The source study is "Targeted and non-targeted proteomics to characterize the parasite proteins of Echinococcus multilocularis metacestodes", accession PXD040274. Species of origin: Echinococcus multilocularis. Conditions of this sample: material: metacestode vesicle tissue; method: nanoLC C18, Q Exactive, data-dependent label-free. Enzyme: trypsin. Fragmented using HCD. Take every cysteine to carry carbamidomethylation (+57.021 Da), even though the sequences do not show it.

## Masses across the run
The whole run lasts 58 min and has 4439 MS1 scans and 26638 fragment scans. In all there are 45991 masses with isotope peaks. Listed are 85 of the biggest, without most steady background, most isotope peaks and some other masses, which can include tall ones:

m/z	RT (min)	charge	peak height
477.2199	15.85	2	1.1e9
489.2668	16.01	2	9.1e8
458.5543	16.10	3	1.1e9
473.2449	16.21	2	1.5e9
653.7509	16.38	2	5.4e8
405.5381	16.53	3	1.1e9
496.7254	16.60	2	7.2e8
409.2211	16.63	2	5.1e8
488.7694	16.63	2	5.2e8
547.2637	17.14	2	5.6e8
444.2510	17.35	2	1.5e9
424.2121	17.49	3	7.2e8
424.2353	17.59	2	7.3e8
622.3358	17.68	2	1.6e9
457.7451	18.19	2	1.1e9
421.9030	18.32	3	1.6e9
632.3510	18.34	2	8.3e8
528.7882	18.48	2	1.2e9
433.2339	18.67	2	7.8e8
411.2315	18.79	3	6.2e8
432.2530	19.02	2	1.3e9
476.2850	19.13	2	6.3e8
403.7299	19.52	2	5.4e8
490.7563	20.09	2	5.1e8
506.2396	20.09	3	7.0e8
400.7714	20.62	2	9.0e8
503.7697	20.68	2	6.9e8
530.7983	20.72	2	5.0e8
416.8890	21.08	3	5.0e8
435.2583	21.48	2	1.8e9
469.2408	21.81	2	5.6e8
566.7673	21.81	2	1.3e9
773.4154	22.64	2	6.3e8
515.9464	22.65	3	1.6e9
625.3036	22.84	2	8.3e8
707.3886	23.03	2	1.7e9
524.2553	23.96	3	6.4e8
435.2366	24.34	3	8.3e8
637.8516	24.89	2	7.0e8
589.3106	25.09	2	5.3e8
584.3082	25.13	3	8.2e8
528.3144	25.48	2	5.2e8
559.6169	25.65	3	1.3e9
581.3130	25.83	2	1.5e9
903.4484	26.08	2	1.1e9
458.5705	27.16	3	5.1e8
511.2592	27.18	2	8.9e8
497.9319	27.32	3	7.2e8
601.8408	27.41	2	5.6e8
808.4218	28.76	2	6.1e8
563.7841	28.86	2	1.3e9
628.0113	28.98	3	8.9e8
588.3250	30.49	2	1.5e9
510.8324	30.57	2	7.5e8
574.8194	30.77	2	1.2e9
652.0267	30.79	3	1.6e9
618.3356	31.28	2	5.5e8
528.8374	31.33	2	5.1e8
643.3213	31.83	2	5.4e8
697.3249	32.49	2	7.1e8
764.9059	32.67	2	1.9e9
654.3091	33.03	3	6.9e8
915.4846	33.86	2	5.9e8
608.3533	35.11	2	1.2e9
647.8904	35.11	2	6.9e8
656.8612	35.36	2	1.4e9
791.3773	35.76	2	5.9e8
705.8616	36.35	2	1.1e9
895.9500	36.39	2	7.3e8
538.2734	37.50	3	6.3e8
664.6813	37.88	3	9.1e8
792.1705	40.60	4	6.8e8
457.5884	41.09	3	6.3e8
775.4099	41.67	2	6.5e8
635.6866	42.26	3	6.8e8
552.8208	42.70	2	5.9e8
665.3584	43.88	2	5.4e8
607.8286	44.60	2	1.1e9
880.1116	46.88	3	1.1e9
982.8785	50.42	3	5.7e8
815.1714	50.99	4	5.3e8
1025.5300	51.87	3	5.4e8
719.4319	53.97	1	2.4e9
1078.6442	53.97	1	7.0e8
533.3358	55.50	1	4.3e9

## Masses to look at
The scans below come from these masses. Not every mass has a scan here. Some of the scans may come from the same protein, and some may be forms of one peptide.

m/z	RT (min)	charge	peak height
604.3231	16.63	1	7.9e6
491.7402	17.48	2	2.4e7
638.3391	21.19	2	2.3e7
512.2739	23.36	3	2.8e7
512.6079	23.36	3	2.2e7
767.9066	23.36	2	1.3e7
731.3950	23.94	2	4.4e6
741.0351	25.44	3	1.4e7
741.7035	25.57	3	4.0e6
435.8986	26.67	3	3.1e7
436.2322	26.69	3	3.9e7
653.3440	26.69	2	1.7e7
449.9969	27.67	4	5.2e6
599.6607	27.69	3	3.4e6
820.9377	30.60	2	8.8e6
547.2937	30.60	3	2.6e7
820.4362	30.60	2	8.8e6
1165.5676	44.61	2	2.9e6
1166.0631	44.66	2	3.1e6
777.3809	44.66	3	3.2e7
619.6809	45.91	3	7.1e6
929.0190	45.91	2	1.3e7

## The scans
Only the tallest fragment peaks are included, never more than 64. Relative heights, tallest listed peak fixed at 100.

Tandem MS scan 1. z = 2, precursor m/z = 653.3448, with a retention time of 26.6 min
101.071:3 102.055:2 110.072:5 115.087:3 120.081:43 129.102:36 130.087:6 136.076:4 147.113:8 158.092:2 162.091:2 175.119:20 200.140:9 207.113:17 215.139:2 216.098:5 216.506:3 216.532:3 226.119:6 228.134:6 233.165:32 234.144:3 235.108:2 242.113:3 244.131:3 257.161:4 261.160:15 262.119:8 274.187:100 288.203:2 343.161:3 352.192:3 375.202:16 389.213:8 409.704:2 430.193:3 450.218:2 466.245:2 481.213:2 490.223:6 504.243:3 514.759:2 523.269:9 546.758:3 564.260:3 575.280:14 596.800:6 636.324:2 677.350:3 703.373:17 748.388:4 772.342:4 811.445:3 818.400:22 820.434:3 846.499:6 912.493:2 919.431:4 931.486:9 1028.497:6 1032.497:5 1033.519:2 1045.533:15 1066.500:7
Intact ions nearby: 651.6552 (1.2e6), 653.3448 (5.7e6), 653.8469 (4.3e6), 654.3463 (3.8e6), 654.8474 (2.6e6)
Annotation:
y1 +R	175.12
y2 +V	274.19
y3 +D	389.21
y4 +D	504.24
y5 +A	575.28
y6 +K	703.37
y6++	352.19
y7 +D	818.40
y7++	409.70
y8 +L	931.49
y8++	466.25
y9 +N	1045.53
y9++	523.27
y10++ +F	596.80
b2 +LF	261.16
b3 +N	375.20
b9	1032.50
y1-NH3	158.09
y2-NH3	257.16
y9-NH3	1028.50
y9-NH3++	514.76
a2	233.17
int(KA)	200.14
int(NL)	228.13
int(DK)	244.13
int(FN)	262.12
int(NLD)	343.16
int(DKAD)	430.19
imm F	120.08
Top candidate: LFNLDKADDVR
Confidence: very high
Protein: 40S ribosomal protein S6 (EmuJ_000877900, A0A068YG06)

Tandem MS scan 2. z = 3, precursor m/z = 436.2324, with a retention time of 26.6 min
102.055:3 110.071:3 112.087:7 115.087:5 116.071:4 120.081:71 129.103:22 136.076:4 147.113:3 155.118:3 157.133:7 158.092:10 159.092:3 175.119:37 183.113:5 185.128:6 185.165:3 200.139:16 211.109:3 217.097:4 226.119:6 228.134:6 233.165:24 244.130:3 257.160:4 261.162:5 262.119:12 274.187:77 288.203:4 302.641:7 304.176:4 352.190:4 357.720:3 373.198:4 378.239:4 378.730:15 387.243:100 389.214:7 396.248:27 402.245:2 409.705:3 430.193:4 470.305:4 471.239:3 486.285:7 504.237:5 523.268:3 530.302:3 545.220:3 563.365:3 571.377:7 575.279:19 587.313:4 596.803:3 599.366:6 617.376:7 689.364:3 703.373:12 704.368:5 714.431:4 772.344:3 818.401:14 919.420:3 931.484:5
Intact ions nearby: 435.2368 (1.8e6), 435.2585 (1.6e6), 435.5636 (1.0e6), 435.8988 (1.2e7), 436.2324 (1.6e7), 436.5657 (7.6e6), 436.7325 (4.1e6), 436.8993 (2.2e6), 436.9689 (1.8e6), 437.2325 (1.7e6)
Annotation:
y1 +R	175.12
y2 +V	274.19
y3 +D	389.21
y4 +D	504.24
y5 +A	575.28
y6 +K	703.37
y6++	352.19
y7 +D	818.40
y7++	409.71
y8 +L	931.48
y9++ +N	523.27
y10++ +F	596.80
b2 +LF	261.16
y1-NH3	158.09
y2-NH3	257.16
a2	233.17
int(KA)	200.14
int(NL)	228.13
int(DK)	244.13
int(FN)	262.12
int(DKAD)	430.19
imm R-NH3	112.09
imm F	120.08
Top candidate: LFNLDKADDVR with an M+1 precursor
Confidence: very high
Protein: 40S ribosomal protein S6 (EmuJ_000877900, A0A068YG06)

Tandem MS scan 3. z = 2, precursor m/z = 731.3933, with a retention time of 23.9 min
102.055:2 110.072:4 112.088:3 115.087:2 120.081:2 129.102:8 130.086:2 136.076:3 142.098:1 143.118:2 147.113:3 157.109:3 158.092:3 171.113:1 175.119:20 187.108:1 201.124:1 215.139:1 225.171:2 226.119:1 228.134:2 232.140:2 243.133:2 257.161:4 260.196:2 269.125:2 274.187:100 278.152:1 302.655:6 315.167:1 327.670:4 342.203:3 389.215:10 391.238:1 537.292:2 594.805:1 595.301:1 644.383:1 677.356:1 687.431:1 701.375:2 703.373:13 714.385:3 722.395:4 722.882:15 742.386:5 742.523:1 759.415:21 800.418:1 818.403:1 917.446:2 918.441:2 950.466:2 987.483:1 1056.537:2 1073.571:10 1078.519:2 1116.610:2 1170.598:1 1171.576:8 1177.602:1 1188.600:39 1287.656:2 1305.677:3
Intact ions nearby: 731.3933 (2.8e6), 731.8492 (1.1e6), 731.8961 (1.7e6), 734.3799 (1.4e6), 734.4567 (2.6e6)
Relative to scan 1, the neutral mass is about 156.10 Da heavier. Recurring here: scan 1's y1, y2, y3, y6 and y7. Moved by the same mass: scan 1's b9 to 1188.60 (b10 here).
Annotation:
y1 +R	175.12
y2 +V	274.19
y3 +D	389.22
y6 +KAD	703.37
y7 +D	818.40
y11	1305.68
b5	644.38
b6 +D	759.42
b9 +KAD	1073.57
b9++	537.29
b10 +D	1188.60
b10++	594.81
b11 +V	1287.66
y1-H2O	157.11
y1-NH3	158.09
y2-NH3	257.16
b6-NH3	742.39
b9-NH3	1056.54
b10-H2O	1170.60
b10-NH3	1171.58
precursor-H2O++	722.40
precursor-NH3++	722.88
int(NL)	228.13
int(DKA)	315.17
imm R-NH3	112.09
imm F	120.08
b10++ M+1	595.30
Top candidate: RLFNLDKADDVR
Confidence: very high
Protein: 40S ribosomal protein S6 (EmuJ_000877900, A0A068YG06)

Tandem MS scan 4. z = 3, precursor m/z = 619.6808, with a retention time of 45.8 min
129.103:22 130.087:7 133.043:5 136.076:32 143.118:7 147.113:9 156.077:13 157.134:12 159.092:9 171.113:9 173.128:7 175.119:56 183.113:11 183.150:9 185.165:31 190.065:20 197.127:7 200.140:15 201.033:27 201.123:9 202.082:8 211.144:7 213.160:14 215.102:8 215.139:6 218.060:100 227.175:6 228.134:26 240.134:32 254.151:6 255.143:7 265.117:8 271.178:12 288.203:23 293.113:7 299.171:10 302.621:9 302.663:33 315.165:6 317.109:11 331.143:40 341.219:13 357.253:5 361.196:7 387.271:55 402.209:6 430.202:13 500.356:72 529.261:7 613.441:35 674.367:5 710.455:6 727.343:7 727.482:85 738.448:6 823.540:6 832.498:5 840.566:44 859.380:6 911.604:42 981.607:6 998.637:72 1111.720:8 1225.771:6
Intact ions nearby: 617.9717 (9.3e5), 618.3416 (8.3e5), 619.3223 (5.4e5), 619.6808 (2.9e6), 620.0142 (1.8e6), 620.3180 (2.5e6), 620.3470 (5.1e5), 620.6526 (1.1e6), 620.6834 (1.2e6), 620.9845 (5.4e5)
Annotation:
y1 +R	175.12
y2 +I	288.20
y3 +V	387.27
y4 +I	500.36
y5 +L	613.44
y6 +N	727.48
y7 +L	840.57
y8 +A	911.60
y9 +S	998.64
y10 +L	1111.72
y11 +N	1225.77
b2 +GC	218.06
b3 +I	331.14
y2-NH3	271.18
y6-NH3	710.46
y7-NH3	823.54
y9-NH3	981.61
a2	190.07
int(LS-CO)	173.13
int(LS-H2O)	183.11
int(IV-CO)	185.17
int(NL-CO)	200.14
int(LS)	201.12
int(SN)	202.08
int(IV)	213.16
int(VD)	215.10
int(LI)	227.18
int(NL)	228.13
int(ALN)	299.17
int(SNL)	315.17
int(DSN)	317.11
int(LNL)	341.22
imm C(cam)	133.04
Top candidate: GCIVDSNLSALNLIVIR
Confidence: very high
Protein: 40S ribosomal protein S6 (EmuJ_000877900, A0A068YG06)

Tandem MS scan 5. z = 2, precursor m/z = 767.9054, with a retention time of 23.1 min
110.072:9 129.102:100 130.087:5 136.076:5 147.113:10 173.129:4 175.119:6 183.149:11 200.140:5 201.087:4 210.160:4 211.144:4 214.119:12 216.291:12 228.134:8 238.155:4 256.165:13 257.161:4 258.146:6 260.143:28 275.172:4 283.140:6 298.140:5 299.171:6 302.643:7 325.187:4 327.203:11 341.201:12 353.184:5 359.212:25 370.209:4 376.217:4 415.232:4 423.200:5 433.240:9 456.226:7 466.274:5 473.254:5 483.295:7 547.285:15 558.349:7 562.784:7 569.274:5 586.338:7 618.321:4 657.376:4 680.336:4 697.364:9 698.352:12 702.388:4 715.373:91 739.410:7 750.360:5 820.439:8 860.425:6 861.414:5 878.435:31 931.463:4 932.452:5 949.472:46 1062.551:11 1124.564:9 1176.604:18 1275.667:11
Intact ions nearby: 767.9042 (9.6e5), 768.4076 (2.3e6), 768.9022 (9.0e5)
Annotation:
y1 +K	147.11
y2 +Q	275.17
y3 +T	376.22
y4 +G	433.24
y5 +N	547.29
y6 +A	618.32
y7 +P	715.37
y8 +Y	878.44
y9 +A	949.47
y10 +I	1062.55
y11 +N	1176.60
y12 +V	1275.67
y13++ +K	702.39
b2 +MK	260.14
b3 +V	359.21
b4 +N	473.25
b5 +I	586.34
b6 +A	657.38
b7 +Y	820.44
y1-H2O	129.10
y1-NH3	130.09
y2-H2O	257.16
y2-NH3	258.15
y4-H2O	415.23
y7-H2O	697.36
y7-NH3	698.35
y8-H2O	860.43
y8-NH3	861.41
y9-H2O	931.46
y9-NH3	932.45
b3-H2O	341.20
b4-NH3	456.23
int(NI-CO)	200.14
int(VN)	214.12
int(NI)	228.13
int(PAN)	283.14
int(NIA)	299.17
int(VNI)	327.20
imm Y	136.08
Top candidate: MKVNIAYPANGTQK
Confidence: very high
Protein: 40S ribosomal protein S6 (EmuJ_000877900, A0A068YG06)

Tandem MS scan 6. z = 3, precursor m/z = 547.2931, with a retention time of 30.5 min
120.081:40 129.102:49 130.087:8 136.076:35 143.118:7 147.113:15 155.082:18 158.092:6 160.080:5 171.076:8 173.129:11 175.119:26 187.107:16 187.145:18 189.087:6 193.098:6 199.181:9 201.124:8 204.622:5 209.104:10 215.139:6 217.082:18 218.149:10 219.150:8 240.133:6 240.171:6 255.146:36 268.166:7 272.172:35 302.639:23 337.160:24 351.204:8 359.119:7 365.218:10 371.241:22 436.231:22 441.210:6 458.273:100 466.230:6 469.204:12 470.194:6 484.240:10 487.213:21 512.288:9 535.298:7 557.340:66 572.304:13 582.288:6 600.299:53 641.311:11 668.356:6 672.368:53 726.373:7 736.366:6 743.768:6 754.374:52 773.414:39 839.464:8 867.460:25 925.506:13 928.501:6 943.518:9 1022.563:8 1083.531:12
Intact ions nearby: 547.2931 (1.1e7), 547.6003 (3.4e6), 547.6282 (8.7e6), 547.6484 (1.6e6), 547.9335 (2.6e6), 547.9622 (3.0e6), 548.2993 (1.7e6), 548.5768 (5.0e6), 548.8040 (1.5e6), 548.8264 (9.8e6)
Annotation:
y1 +R	175.12
y2 +P	272.17
y3 +V	371.24
y4 +S	458.27
y5 +V	557.34
y6 +D	672.37
y7 +T	773.41
y9 +GL	943.52
b5	487.21
b6 +I	600.30
b8 +PG	754.37
b9 +L	867.46
b11 +TD	1083.53
y1-NH3	158.09
y2-NH3	255.15
y9-H2O	925.51
y10-H2O	1022.56
b5-H2O	469.20
b5-NH3	470.19
b6-H2O	582.29
b8-H2O	736.37
a6	572.30
a8	726.37
a9	839.46
int(PG)	155.08
int(VS)	187.11
int(LT-CO)	187.15
int(TD-CO)	189.09
int(LT)	215.14
int(TD)	217.08
int(IPG)	268.17
int(GEGD)	359.12
int(PGLTD)	484.24
Top candidate: KGEGDIPGLTDVSVPR
Confidence: very high
Protein: 40S ribosomal protein S6 (EmuJ_000877900, A0A068YG06)

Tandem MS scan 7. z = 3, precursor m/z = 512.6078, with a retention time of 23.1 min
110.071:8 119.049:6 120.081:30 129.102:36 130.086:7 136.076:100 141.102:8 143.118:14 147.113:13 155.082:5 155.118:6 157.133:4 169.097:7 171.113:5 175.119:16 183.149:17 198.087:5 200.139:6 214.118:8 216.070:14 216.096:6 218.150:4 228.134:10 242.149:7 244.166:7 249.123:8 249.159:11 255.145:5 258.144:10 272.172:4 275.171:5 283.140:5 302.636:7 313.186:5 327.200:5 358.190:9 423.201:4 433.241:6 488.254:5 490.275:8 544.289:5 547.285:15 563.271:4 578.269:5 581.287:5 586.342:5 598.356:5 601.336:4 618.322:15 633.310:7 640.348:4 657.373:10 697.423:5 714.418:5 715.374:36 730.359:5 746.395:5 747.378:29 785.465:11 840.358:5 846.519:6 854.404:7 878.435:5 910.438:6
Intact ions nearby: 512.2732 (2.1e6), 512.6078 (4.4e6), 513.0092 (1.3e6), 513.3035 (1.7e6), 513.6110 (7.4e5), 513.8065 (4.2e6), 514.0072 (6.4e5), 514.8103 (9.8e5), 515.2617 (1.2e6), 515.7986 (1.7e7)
Annotation:
y1 +K	147.11
y2 +Q	275.17
y4 +GT	433.24
y5 +N	547.29
y6 +A	618.32
y7 +P	715.37
y7++	358.19
y8 +Y	878.44
b5	586.34
b6 +A	657.37
y1-H2O	129.10
y1-NH3	130.09
y2-NH3	258.14
b6-NH3	640.35
int(PAN)	283.14
int(VNI)	327.20
imm Y	136.08
Top candidate: MKVNIAYPANGTQK with an M+1 precursor
Confidence: very high
Protein: 40S ribosomal protein S6 (EmuJ_000877900, A0A068YG06)

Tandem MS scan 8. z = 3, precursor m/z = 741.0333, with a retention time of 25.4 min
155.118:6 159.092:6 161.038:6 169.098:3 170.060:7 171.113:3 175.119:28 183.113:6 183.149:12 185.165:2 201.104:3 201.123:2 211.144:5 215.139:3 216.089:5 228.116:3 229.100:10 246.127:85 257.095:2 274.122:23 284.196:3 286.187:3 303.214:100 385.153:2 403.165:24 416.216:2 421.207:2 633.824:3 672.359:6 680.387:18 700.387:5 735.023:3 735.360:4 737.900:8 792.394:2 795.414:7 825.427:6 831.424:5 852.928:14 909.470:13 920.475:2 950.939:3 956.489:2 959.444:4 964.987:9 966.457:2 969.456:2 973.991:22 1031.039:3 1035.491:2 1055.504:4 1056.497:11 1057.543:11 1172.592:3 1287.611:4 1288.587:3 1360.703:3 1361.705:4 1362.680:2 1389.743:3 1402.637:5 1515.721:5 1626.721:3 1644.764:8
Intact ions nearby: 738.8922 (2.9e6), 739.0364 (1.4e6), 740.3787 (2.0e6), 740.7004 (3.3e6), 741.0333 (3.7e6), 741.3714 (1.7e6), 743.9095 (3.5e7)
Annotation:
y1 +R	175.12
y2 +K	303.21
y6	825.43
y10++	680.39
y11++ +D	737.90
y12++ +D	795.41
y13++ +D	852.93
y14++ +I	909.47
y15++ +E	973.99
b2 +CL	274.12
b3 +E	403.17
b15++	959.44
y2-NH3	286.19
y15-H2O++	964.99
b3-H2O	385.15
b15-NH3++	950.94
a2	246.13
precursor-NH3+++	735.02
precursor-NH3+++ M+1	735.36
Top candidate: CLEIDDDHKLRPFYDKR with an M+1 precursor
Confidence: very high
Protein: 40S ribosomal protein S6 (EmuJ_000877900, A0A068YG06)

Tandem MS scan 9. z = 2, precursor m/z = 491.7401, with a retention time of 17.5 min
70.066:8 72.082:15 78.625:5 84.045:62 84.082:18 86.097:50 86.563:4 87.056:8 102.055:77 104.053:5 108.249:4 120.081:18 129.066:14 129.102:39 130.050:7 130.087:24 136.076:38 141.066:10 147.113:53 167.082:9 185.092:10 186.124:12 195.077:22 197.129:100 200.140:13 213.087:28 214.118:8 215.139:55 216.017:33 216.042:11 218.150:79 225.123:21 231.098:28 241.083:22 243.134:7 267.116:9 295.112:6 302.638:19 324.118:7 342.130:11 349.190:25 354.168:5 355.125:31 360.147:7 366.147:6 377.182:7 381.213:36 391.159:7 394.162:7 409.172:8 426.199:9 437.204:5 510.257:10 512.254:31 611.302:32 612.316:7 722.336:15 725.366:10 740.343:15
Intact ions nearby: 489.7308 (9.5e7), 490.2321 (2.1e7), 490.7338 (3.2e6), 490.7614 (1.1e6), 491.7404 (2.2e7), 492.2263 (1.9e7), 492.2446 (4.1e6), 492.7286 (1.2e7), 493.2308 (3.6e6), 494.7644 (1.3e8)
Annotation:
y1 +K	147.11
y2 +A	218.15
y3 +Y	381.21
y4 +E	510.26
y5 +T	611.30
y6 +E	740.34
b2 +EL	243.13
y1-H2O	129.10
y1-NH3	130.09
y2-H2O	200.14
y6-H2O	722.34
b2-H2O	225.12
b3-H2O	354.17
a1	102.06
a2	215.14
int(ET-H2O)	213.09
int(ET)	231.10
int(TEY)	394.16
imm E-H2O	84.05
imm K-NH3	84.08
imm L/I	86.10
imm Y	136.08
Top candidate: ELETEYAK
Confidence: very high
Protein: 40S ribosomal protein S6 (EmuJ_000877900, A0A068YG06)

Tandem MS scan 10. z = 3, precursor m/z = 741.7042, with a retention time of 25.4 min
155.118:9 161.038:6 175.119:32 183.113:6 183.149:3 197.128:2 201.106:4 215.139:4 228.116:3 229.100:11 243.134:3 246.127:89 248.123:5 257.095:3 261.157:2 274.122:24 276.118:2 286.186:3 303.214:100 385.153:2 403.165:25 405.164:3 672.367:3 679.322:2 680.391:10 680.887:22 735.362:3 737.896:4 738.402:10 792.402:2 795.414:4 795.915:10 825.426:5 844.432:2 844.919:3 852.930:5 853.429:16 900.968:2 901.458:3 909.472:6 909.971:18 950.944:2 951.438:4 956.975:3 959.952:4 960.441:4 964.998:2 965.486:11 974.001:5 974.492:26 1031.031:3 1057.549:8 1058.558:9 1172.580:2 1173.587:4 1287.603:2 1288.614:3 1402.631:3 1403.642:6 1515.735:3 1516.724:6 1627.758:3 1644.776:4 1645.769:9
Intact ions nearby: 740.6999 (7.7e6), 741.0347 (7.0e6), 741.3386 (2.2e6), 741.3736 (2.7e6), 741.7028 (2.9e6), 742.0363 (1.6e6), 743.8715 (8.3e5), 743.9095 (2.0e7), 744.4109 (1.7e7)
Annotation:
y1 +R	175.12
y2 +K	303.21
y6	825.43
y10++	680.39
y11++ +D	737.90
y12++ +D	795.41
y13++ +D	852.93
y14++ +I	909.47
b2 +CL	274.12
b3 +E	403.17
y2-NH3	286.19
y15-NH3++	965.49
b3-H2O	385.15
a2	246.13
int(LE-CO)	215.14
int(LE)	243.13
y10++ M+1	680.89
y11++ M+1	738.40
y12++ M+1	795.92
y13++ M+1	853.43
y14++ M+1	909.97
Top candidate: CLEIDDDHKLRPFYDKR with an M+3 precursor
Confidence: very high
Protein: 40S ribosomal protein S6 (EmuJ_000877900, A0A068YG06)

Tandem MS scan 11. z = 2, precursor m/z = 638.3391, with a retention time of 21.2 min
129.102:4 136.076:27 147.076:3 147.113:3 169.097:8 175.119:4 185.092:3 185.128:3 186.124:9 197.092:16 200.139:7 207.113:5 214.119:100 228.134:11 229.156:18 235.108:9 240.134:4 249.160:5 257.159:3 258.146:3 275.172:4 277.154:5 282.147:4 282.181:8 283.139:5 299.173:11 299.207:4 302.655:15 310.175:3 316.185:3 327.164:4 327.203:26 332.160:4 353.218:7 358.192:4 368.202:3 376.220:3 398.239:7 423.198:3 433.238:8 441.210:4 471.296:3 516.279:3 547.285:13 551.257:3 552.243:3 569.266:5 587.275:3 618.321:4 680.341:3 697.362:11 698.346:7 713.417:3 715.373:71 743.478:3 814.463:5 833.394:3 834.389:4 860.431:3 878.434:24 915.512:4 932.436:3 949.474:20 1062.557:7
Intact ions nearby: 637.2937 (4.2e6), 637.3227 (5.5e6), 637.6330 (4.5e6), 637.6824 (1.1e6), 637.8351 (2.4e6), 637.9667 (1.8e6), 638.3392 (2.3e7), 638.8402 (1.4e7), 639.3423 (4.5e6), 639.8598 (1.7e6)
Relative to scan 5, the neutral mass is about 259.13 Da lighter. Recurring here: scan 5's y3, y4, y5, y6, y7, y8, y9 and y10. Shifted by that mass: that scan's b4 to 214.12 (b2 here), b5 to 327.20 (b3 here), b6 to 398.24 (b4 here).
Annotation:
y1 +K	147.11
y2 +Q	275.17
y3 +T	376.22
y4 +G	433.24
y5 +N	547.29
y6 +A	618.32
y7 +P	715.37
y7++	358.19
y8 +Y	878.43
y9 +A	949.47
y10 +I	1062.56
b2 +VN	214.12
b3 +I	327.20
b4 +A	398.24
y1-H2O	129.10
y2-H2O	257.16
y2-NH3	258.15
y7-H2O	697.36
y7-NH3	698.35
y8-H2O	860.43
b2-NH3	197.09
b3-NH3	310.18
a2	186.12
a3	299.21
int(PA)	169.10
int(IA)	185.13
int(NI-CO)	200.14
int(AY-CO)	207.11
int(NI)	228.13
int(AY)	235.11
int(PAN)	283.14
int(NIA)	299.17
int(AYP)	332.16
int(PANGT)	441.21
int(PANGTQ)	569.27
imm Y	136.08
Top candidate: VNIAYPANGTQK
Confidence: very high
Protein: 40S ribosomal protein S6 (EmuJ_000877900, A0A068YG06)
Another precursor seems to contribute: SSNATTIEGGPLK [z=2] - y5 471.30, y7 713.42, y8 814.46, y9 915.51

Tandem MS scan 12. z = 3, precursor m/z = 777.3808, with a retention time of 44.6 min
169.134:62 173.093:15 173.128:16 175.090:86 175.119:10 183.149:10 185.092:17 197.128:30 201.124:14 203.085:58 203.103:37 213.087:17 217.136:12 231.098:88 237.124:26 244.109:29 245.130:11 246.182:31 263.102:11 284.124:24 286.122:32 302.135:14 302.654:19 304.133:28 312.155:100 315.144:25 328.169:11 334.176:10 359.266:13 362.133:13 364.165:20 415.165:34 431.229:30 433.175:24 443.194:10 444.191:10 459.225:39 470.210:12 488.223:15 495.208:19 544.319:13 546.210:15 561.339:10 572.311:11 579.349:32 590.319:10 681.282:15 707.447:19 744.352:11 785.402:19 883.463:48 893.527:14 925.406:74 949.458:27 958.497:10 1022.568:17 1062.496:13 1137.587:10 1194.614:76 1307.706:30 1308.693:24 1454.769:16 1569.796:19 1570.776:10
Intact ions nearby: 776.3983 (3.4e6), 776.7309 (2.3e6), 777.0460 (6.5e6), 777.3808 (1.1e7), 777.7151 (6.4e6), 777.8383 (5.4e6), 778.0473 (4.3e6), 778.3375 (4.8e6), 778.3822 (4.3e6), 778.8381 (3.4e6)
Annotation:
y2 +VK	246.18
y3 +I	359.27
y5 +GY	579.35
y6 +K	707.45
y7 +W	893.53
y8 +E	1022.57
y9 +D	1137.59
y10 +G	1194.61
y11 +L	1307.71
y12 +F	1454.77
y13 +D	1569.80
y13++	785.40
y15++ +PV	883.46
b2 +MA	203.09
b3 +T	304.13
b4 +E	433.18
b3-H2O	286.12
b4-H2O	415.17
b5-H2O	546.21
a2	175.09
int(ATE-H2O)	284.12
int(ATE)	302.14
int(PVD)	312.16
int(MPV)	328.17
int(GYI)	334.18
int(MPVD)	443.19
int(PVDF)	459.23
int(PVDFL)	572.31
Top candidate: MATEMPVDFLGDEWKGYIVK with an M+1 precursor
Confidence: very high
Protein: 40S ribosomal protein S6 (EmuJ_000877900, A0A068YG06)

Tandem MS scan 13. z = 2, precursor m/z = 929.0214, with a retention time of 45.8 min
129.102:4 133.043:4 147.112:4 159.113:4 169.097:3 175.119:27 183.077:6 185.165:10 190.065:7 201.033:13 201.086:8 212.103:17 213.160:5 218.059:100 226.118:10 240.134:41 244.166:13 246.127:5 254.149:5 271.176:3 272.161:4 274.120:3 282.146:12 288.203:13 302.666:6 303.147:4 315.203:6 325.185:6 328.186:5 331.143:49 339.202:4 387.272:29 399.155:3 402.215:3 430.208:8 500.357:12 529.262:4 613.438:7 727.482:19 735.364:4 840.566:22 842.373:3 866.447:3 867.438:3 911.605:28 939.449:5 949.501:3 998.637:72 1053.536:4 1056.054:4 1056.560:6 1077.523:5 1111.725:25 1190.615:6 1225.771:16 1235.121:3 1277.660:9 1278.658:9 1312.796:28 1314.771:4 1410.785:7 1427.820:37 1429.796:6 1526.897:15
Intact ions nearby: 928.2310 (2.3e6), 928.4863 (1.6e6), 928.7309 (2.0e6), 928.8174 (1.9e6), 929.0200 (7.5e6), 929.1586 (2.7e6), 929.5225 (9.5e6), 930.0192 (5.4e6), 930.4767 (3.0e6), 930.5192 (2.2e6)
The same neutral mass as scan 4, in a different charge state and at about the same time. Shared peaks include scan 4's y4, y5, y6, y7, y8, y9, y10 and y11.
Annotation:
y1 +R	175.12
y2 +I	288.20
y3 +V	387.27
y4 +I	500.36
y5 +L	613.44
y6 +N	727.48
y7 +L	840.57
y8 +A	911.61
y9 +S	998.64
y10 +L	1111.73
y11 +N	1225.77
y12 +S	1312.80
y13 +D	1427.82
y14 +V	1526.90
b2 +GC	218.06
b3 +I	331.14
b4 +V	430.21
y2-NH3	271.18
y13-NH3	1410.79
b8-NH3	842.37
a2	190.07
a3	303.15
a4	402.22
int(IV-CO)	185.17
int(IV)	213.16
int(CI-CO)	246.13
int(LSA-H2O)	254.15
int(LSA)	272.16
int(CI)	274.12
int(IVD)	328.19
imm C(cam)	133.04
Top candidate: GCIVDSNLSALNLIVIR
Confidence: very high
Protein: 40S ribosomal protein S6 (EmuJ_000877900, A0A068YG06)

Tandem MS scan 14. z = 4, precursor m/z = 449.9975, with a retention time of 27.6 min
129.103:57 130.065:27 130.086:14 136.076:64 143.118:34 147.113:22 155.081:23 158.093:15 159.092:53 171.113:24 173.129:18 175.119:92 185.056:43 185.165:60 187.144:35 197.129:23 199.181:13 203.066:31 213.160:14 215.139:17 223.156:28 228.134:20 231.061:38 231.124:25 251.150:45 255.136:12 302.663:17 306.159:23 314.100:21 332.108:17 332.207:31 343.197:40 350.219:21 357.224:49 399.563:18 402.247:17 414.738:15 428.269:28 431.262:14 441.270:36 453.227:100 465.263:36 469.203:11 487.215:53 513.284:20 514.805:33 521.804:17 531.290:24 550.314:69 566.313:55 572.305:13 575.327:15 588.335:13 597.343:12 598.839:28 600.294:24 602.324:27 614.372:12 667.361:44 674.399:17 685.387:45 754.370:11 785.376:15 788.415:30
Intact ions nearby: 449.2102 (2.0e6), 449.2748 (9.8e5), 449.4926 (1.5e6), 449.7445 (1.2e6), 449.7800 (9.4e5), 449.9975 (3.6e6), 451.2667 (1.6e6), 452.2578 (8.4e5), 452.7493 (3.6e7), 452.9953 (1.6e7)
Annotation:
y1 +R	175.12
y3 +PR	428.27
y5 +SV	614.37
y6++ +V	357.22
y7++ +D	414.74
y8++ +T	465.26
y9++ +L	521.80
y10++ +G	550.31
y11++ +P	598.84
y11+++	399.56
b5	487.22
b6 +I	600.29
b8 +PG	754.37
y1-NH3	158.09
y5-NH3	597.34
y9-NH3++	513.28
b5-H2O	469.20
a6	572.31
Top candidate: KGEGDIPGLTDVSVPRR with an M+1 precursor
Confidence: very high
Protein: 40S ribosomal protein S6 (EmuJ_000877900, A0A068YG06)

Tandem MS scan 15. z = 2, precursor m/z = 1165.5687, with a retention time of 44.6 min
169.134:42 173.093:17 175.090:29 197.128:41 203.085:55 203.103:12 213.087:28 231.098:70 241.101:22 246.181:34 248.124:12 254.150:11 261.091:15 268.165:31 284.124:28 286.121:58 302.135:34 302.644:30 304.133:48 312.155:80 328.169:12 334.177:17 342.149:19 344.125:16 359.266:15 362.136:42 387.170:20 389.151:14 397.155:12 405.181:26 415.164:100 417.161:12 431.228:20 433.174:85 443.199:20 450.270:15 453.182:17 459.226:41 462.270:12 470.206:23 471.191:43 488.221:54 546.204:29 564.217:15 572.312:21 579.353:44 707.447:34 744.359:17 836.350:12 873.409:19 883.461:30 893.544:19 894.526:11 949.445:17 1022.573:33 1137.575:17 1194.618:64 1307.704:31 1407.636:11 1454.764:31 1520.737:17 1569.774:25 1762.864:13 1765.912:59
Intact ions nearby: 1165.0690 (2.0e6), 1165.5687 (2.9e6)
Annotation:
y2 +VK	246.18
y3 +I	359.27
y5 +GY	579.35
y6 +K	707.45
y8 +EW	1022.57
y10 +GD	1194.62
y11 +L	1307.70
y12 +F	1454.76
y13 +D	1569.77
y15 +PV	1765.91
y15++	883.46
b2 +MA	203.09
b3 +T	304.13
b4 +E	433.17
b5 +M	564.22
b3-H2O	286.12
b4-H2O	415.16
b5-H2O	546.20
a2	175.09
a4	405.18
int(PV-CO)	169.13
int(AT)	173.09
int(PV)	197.13
int(TE-CO)	203.10
int(TE-H2O)	213.09
int(TE)	231.10
int(EM)	261.09
int(ATE-H2O)	284.12
int(ATE)	302.14
int(PVD)	312.16
int(MPV)	328.17
int(GYI)	334.18
int(TEM-H2O)	344.13
int(TEM)	362.14
int(MPVD)	443.20
int(PVDF)	459.23
int(KGYI)	462.27
int(PVDFL)	572.31
Top candidate: MATEMPVDFLGDEWKGYIVK with an M+1 precursor
Confidence: very high
Protein: 40S ribosomal protein S6 (EmuJ_000877900, A0A068YG06)

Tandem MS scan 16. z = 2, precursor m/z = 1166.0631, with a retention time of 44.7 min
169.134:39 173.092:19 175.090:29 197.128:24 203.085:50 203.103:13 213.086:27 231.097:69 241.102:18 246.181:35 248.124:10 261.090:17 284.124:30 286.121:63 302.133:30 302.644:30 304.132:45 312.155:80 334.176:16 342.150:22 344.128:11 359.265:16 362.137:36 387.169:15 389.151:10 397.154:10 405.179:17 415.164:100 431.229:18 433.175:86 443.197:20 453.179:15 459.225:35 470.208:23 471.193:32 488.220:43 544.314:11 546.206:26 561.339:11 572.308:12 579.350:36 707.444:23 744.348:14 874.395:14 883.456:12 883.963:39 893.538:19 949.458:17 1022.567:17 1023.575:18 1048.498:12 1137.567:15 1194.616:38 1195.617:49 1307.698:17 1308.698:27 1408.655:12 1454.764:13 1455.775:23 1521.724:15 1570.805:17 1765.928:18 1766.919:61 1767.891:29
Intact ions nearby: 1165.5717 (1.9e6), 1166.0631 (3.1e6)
Annotation:
y2 +VK	246.18
y3 +I	359.27
y5 +GY	579.35
y6 +K	707.44
y8 +EW	1022.57
y10 +GD	1194.62
y11 +L	1307.70
y12 +F	1454.76
y15 +PVD	1765.93
y15++	883.46
b2 +MA	203.09
b3 +T	304.13
b4 +E	433.18
b3-H2O	286.12
b4-H2O	415.16
b5-H2O	546.21
a2	175.09
a4	405.18
int(ATE-H2O)	284.12
int(ATE)	302.13
int(PVD)	312.16
int(GYI)	334.18
int(TEM-H2O)	344.13
int(TEM)	362.14
int(MPVD)	443.20
int(PVDF)	459.23
int(PVDFL)	572.31
y15++ M+1	883.96
y8 M+1	1023.58
y10 M+1	1195.62
y11 M+1	1308.70
y12 M+1	1455.78
y15 M+1	1766.92
Top candidate: MATEMPVDFLGDEWKGYIVK with an M+2 precursor
Confidence: high
Protein: 40S ribosomal protein S6 (EmuJ_000877900, A0A068YG06)

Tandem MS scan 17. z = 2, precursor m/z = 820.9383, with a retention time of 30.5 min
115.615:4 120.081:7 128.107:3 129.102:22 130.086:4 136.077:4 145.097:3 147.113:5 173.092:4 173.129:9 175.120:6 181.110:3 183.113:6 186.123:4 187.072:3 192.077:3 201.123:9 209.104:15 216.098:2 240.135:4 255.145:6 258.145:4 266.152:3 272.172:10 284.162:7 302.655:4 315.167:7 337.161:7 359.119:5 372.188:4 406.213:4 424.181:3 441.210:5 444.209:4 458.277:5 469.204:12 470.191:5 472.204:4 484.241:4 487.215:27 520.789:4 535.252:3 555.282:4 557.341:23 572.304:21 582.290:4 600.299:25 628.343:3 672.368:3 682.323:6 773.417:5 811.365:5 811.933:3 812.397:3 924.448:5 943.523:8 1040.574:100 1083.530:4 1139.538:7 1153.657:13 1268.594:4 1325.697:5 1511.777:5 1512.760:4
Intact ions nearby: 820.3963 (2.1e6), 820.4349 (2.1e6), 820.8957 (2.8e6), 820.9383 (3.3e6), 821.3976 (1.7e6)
Annotation:
y1 +R	175.12
y2 +P	272.17
y4 +SV	458.28
y5 +V	557.34
y6 +D	672.37
y7 +T	773.42
y9 +GL	943.52
y10 +P	1040.57
y10++	520.79
y11 +I	1153.66
y13 +GD	1325.70
y15 +GE	1511.78
b2 +KG	186.12
b3 +E	315.17
b4 +G	372.19
b5 +D	487.22
b6 +I	600.30
b11	1083.53
y2-NH3	255.15
b5-H2O	469.20
b5-NH3	470.19
b6-H2O	582.29
a6	572.30
int(GE)	187.07
int(SVP-H2O)	266.15
int(SVP)	284.16
int(GEGD)	359.12
int(PGLTD)	484.24
Top candidate: KGEGDIPGLTDVSVPR with an M+1 precursor
Confidence: very high
Protein: 40S ribosomal protein S6 (EmuJ_000877900, A0A068YG06)

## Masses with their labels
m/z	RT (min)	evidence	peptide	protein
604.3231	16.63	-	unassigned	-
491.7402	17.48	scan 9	ELETEYAK	40S ribosomal protein S6 (A0A068YG06)
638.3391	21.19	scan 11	VNIAYPANGTQK	40S ribosomal protein S6 (A0A068YG06)
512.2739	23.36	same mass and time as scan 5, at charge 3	MKVNIAYPANGTQK	40S ribosomal protein S6 (A0A068YG06)
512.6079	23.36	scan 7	MKVNIAYPANGTQK with an M+1 precursor	40S ribosomal protein S6 (A0A068YG06)
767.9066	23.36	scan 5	MKVNIAYPANGTQK	40S ribosomal protein S6 (A0A068YG06)
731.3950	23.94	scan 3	RLFNLDKADDVR	40S ribosomal protein S6 (A0A068YG06)
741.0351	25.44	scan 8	CLEIDDDHKLRPFYDKR with an M+1 precursor	40S ribosomal protein S6 (A0A068YG06)
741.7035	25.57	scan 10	CLEIDDDHKLRPFYDKR with an M+3 precursor	40S ribosomal protein S6 (A0A068YG06)
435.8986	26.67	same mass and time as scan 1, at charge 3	LFNLDKADDVR	40S ribosomal protein S6 (A0A068YG06)
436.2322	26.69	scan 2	LFNLDKADDVR with an M+1 precursor	40S ribosomal protein S6 (A0A068YG06)
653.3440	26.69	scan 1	LFNLDKADDVR	40S ribosomal protein S6 (A0A068YG06)
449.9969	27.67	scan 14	KGEGDIPGLTDVSVPRR with an M+1 precursor	40S ribosomal protein S6 (A0A068YG06)
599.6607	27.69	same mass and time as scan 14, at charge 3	KGEGDIPGLTDVSVPRR with an M+1 precursor	40S ribosomal protein S6 (A0A068YG06)
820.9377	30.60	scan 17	KGEGDIPGLTDVSVPR with an M+1 precursor	40S ribosomal protein S6 (A0A068YG06)
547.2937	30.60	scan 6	KGEGDIPGLTDVSVPR	40S ribosomal protein S6 (A0A068YG06)
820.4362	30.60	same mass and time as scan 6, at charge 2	KGEGDIPGLTDVSVPR	40S ribosomal protein S6 (A0A068YG06)
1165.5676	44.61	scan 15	MATEMPVDFLGDEWKGYIVK with an M+1 precursor	40S ribosomal protein S6 (A0A068YG06)
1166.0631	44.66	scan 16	MATEMPVDFLGDEWKGYIVK with an M+2 precursor	40S ribosomal protein S6 (A0A068YG06)
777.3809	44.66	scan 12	MATEMPVDFLGDEWKGYIVK with an M+1 precursor	40S ribosomal protein S6 (A0A068YG06)
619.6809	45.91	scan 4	GCIVDSNLSALNLIVIR	40S ribosomal protein S6 (A0A068YG06)
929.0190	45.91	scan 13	GCIVDSNLSALNLIVIR	40S ribosomal protein S6 (A0A068YG06)

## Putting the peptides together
- Scans 1, 2, 3, 4, 5, 6, 7, 8, 9, 10, 11, 12, 13, 14, 15, 16 and 17: 10 peptides of 40S ribosomal protein S6 (EmuJ_000877900, A0A068YG06). These scans cover residues 1-51, 98-131, 142-153 and 204-211 of its 241 residues.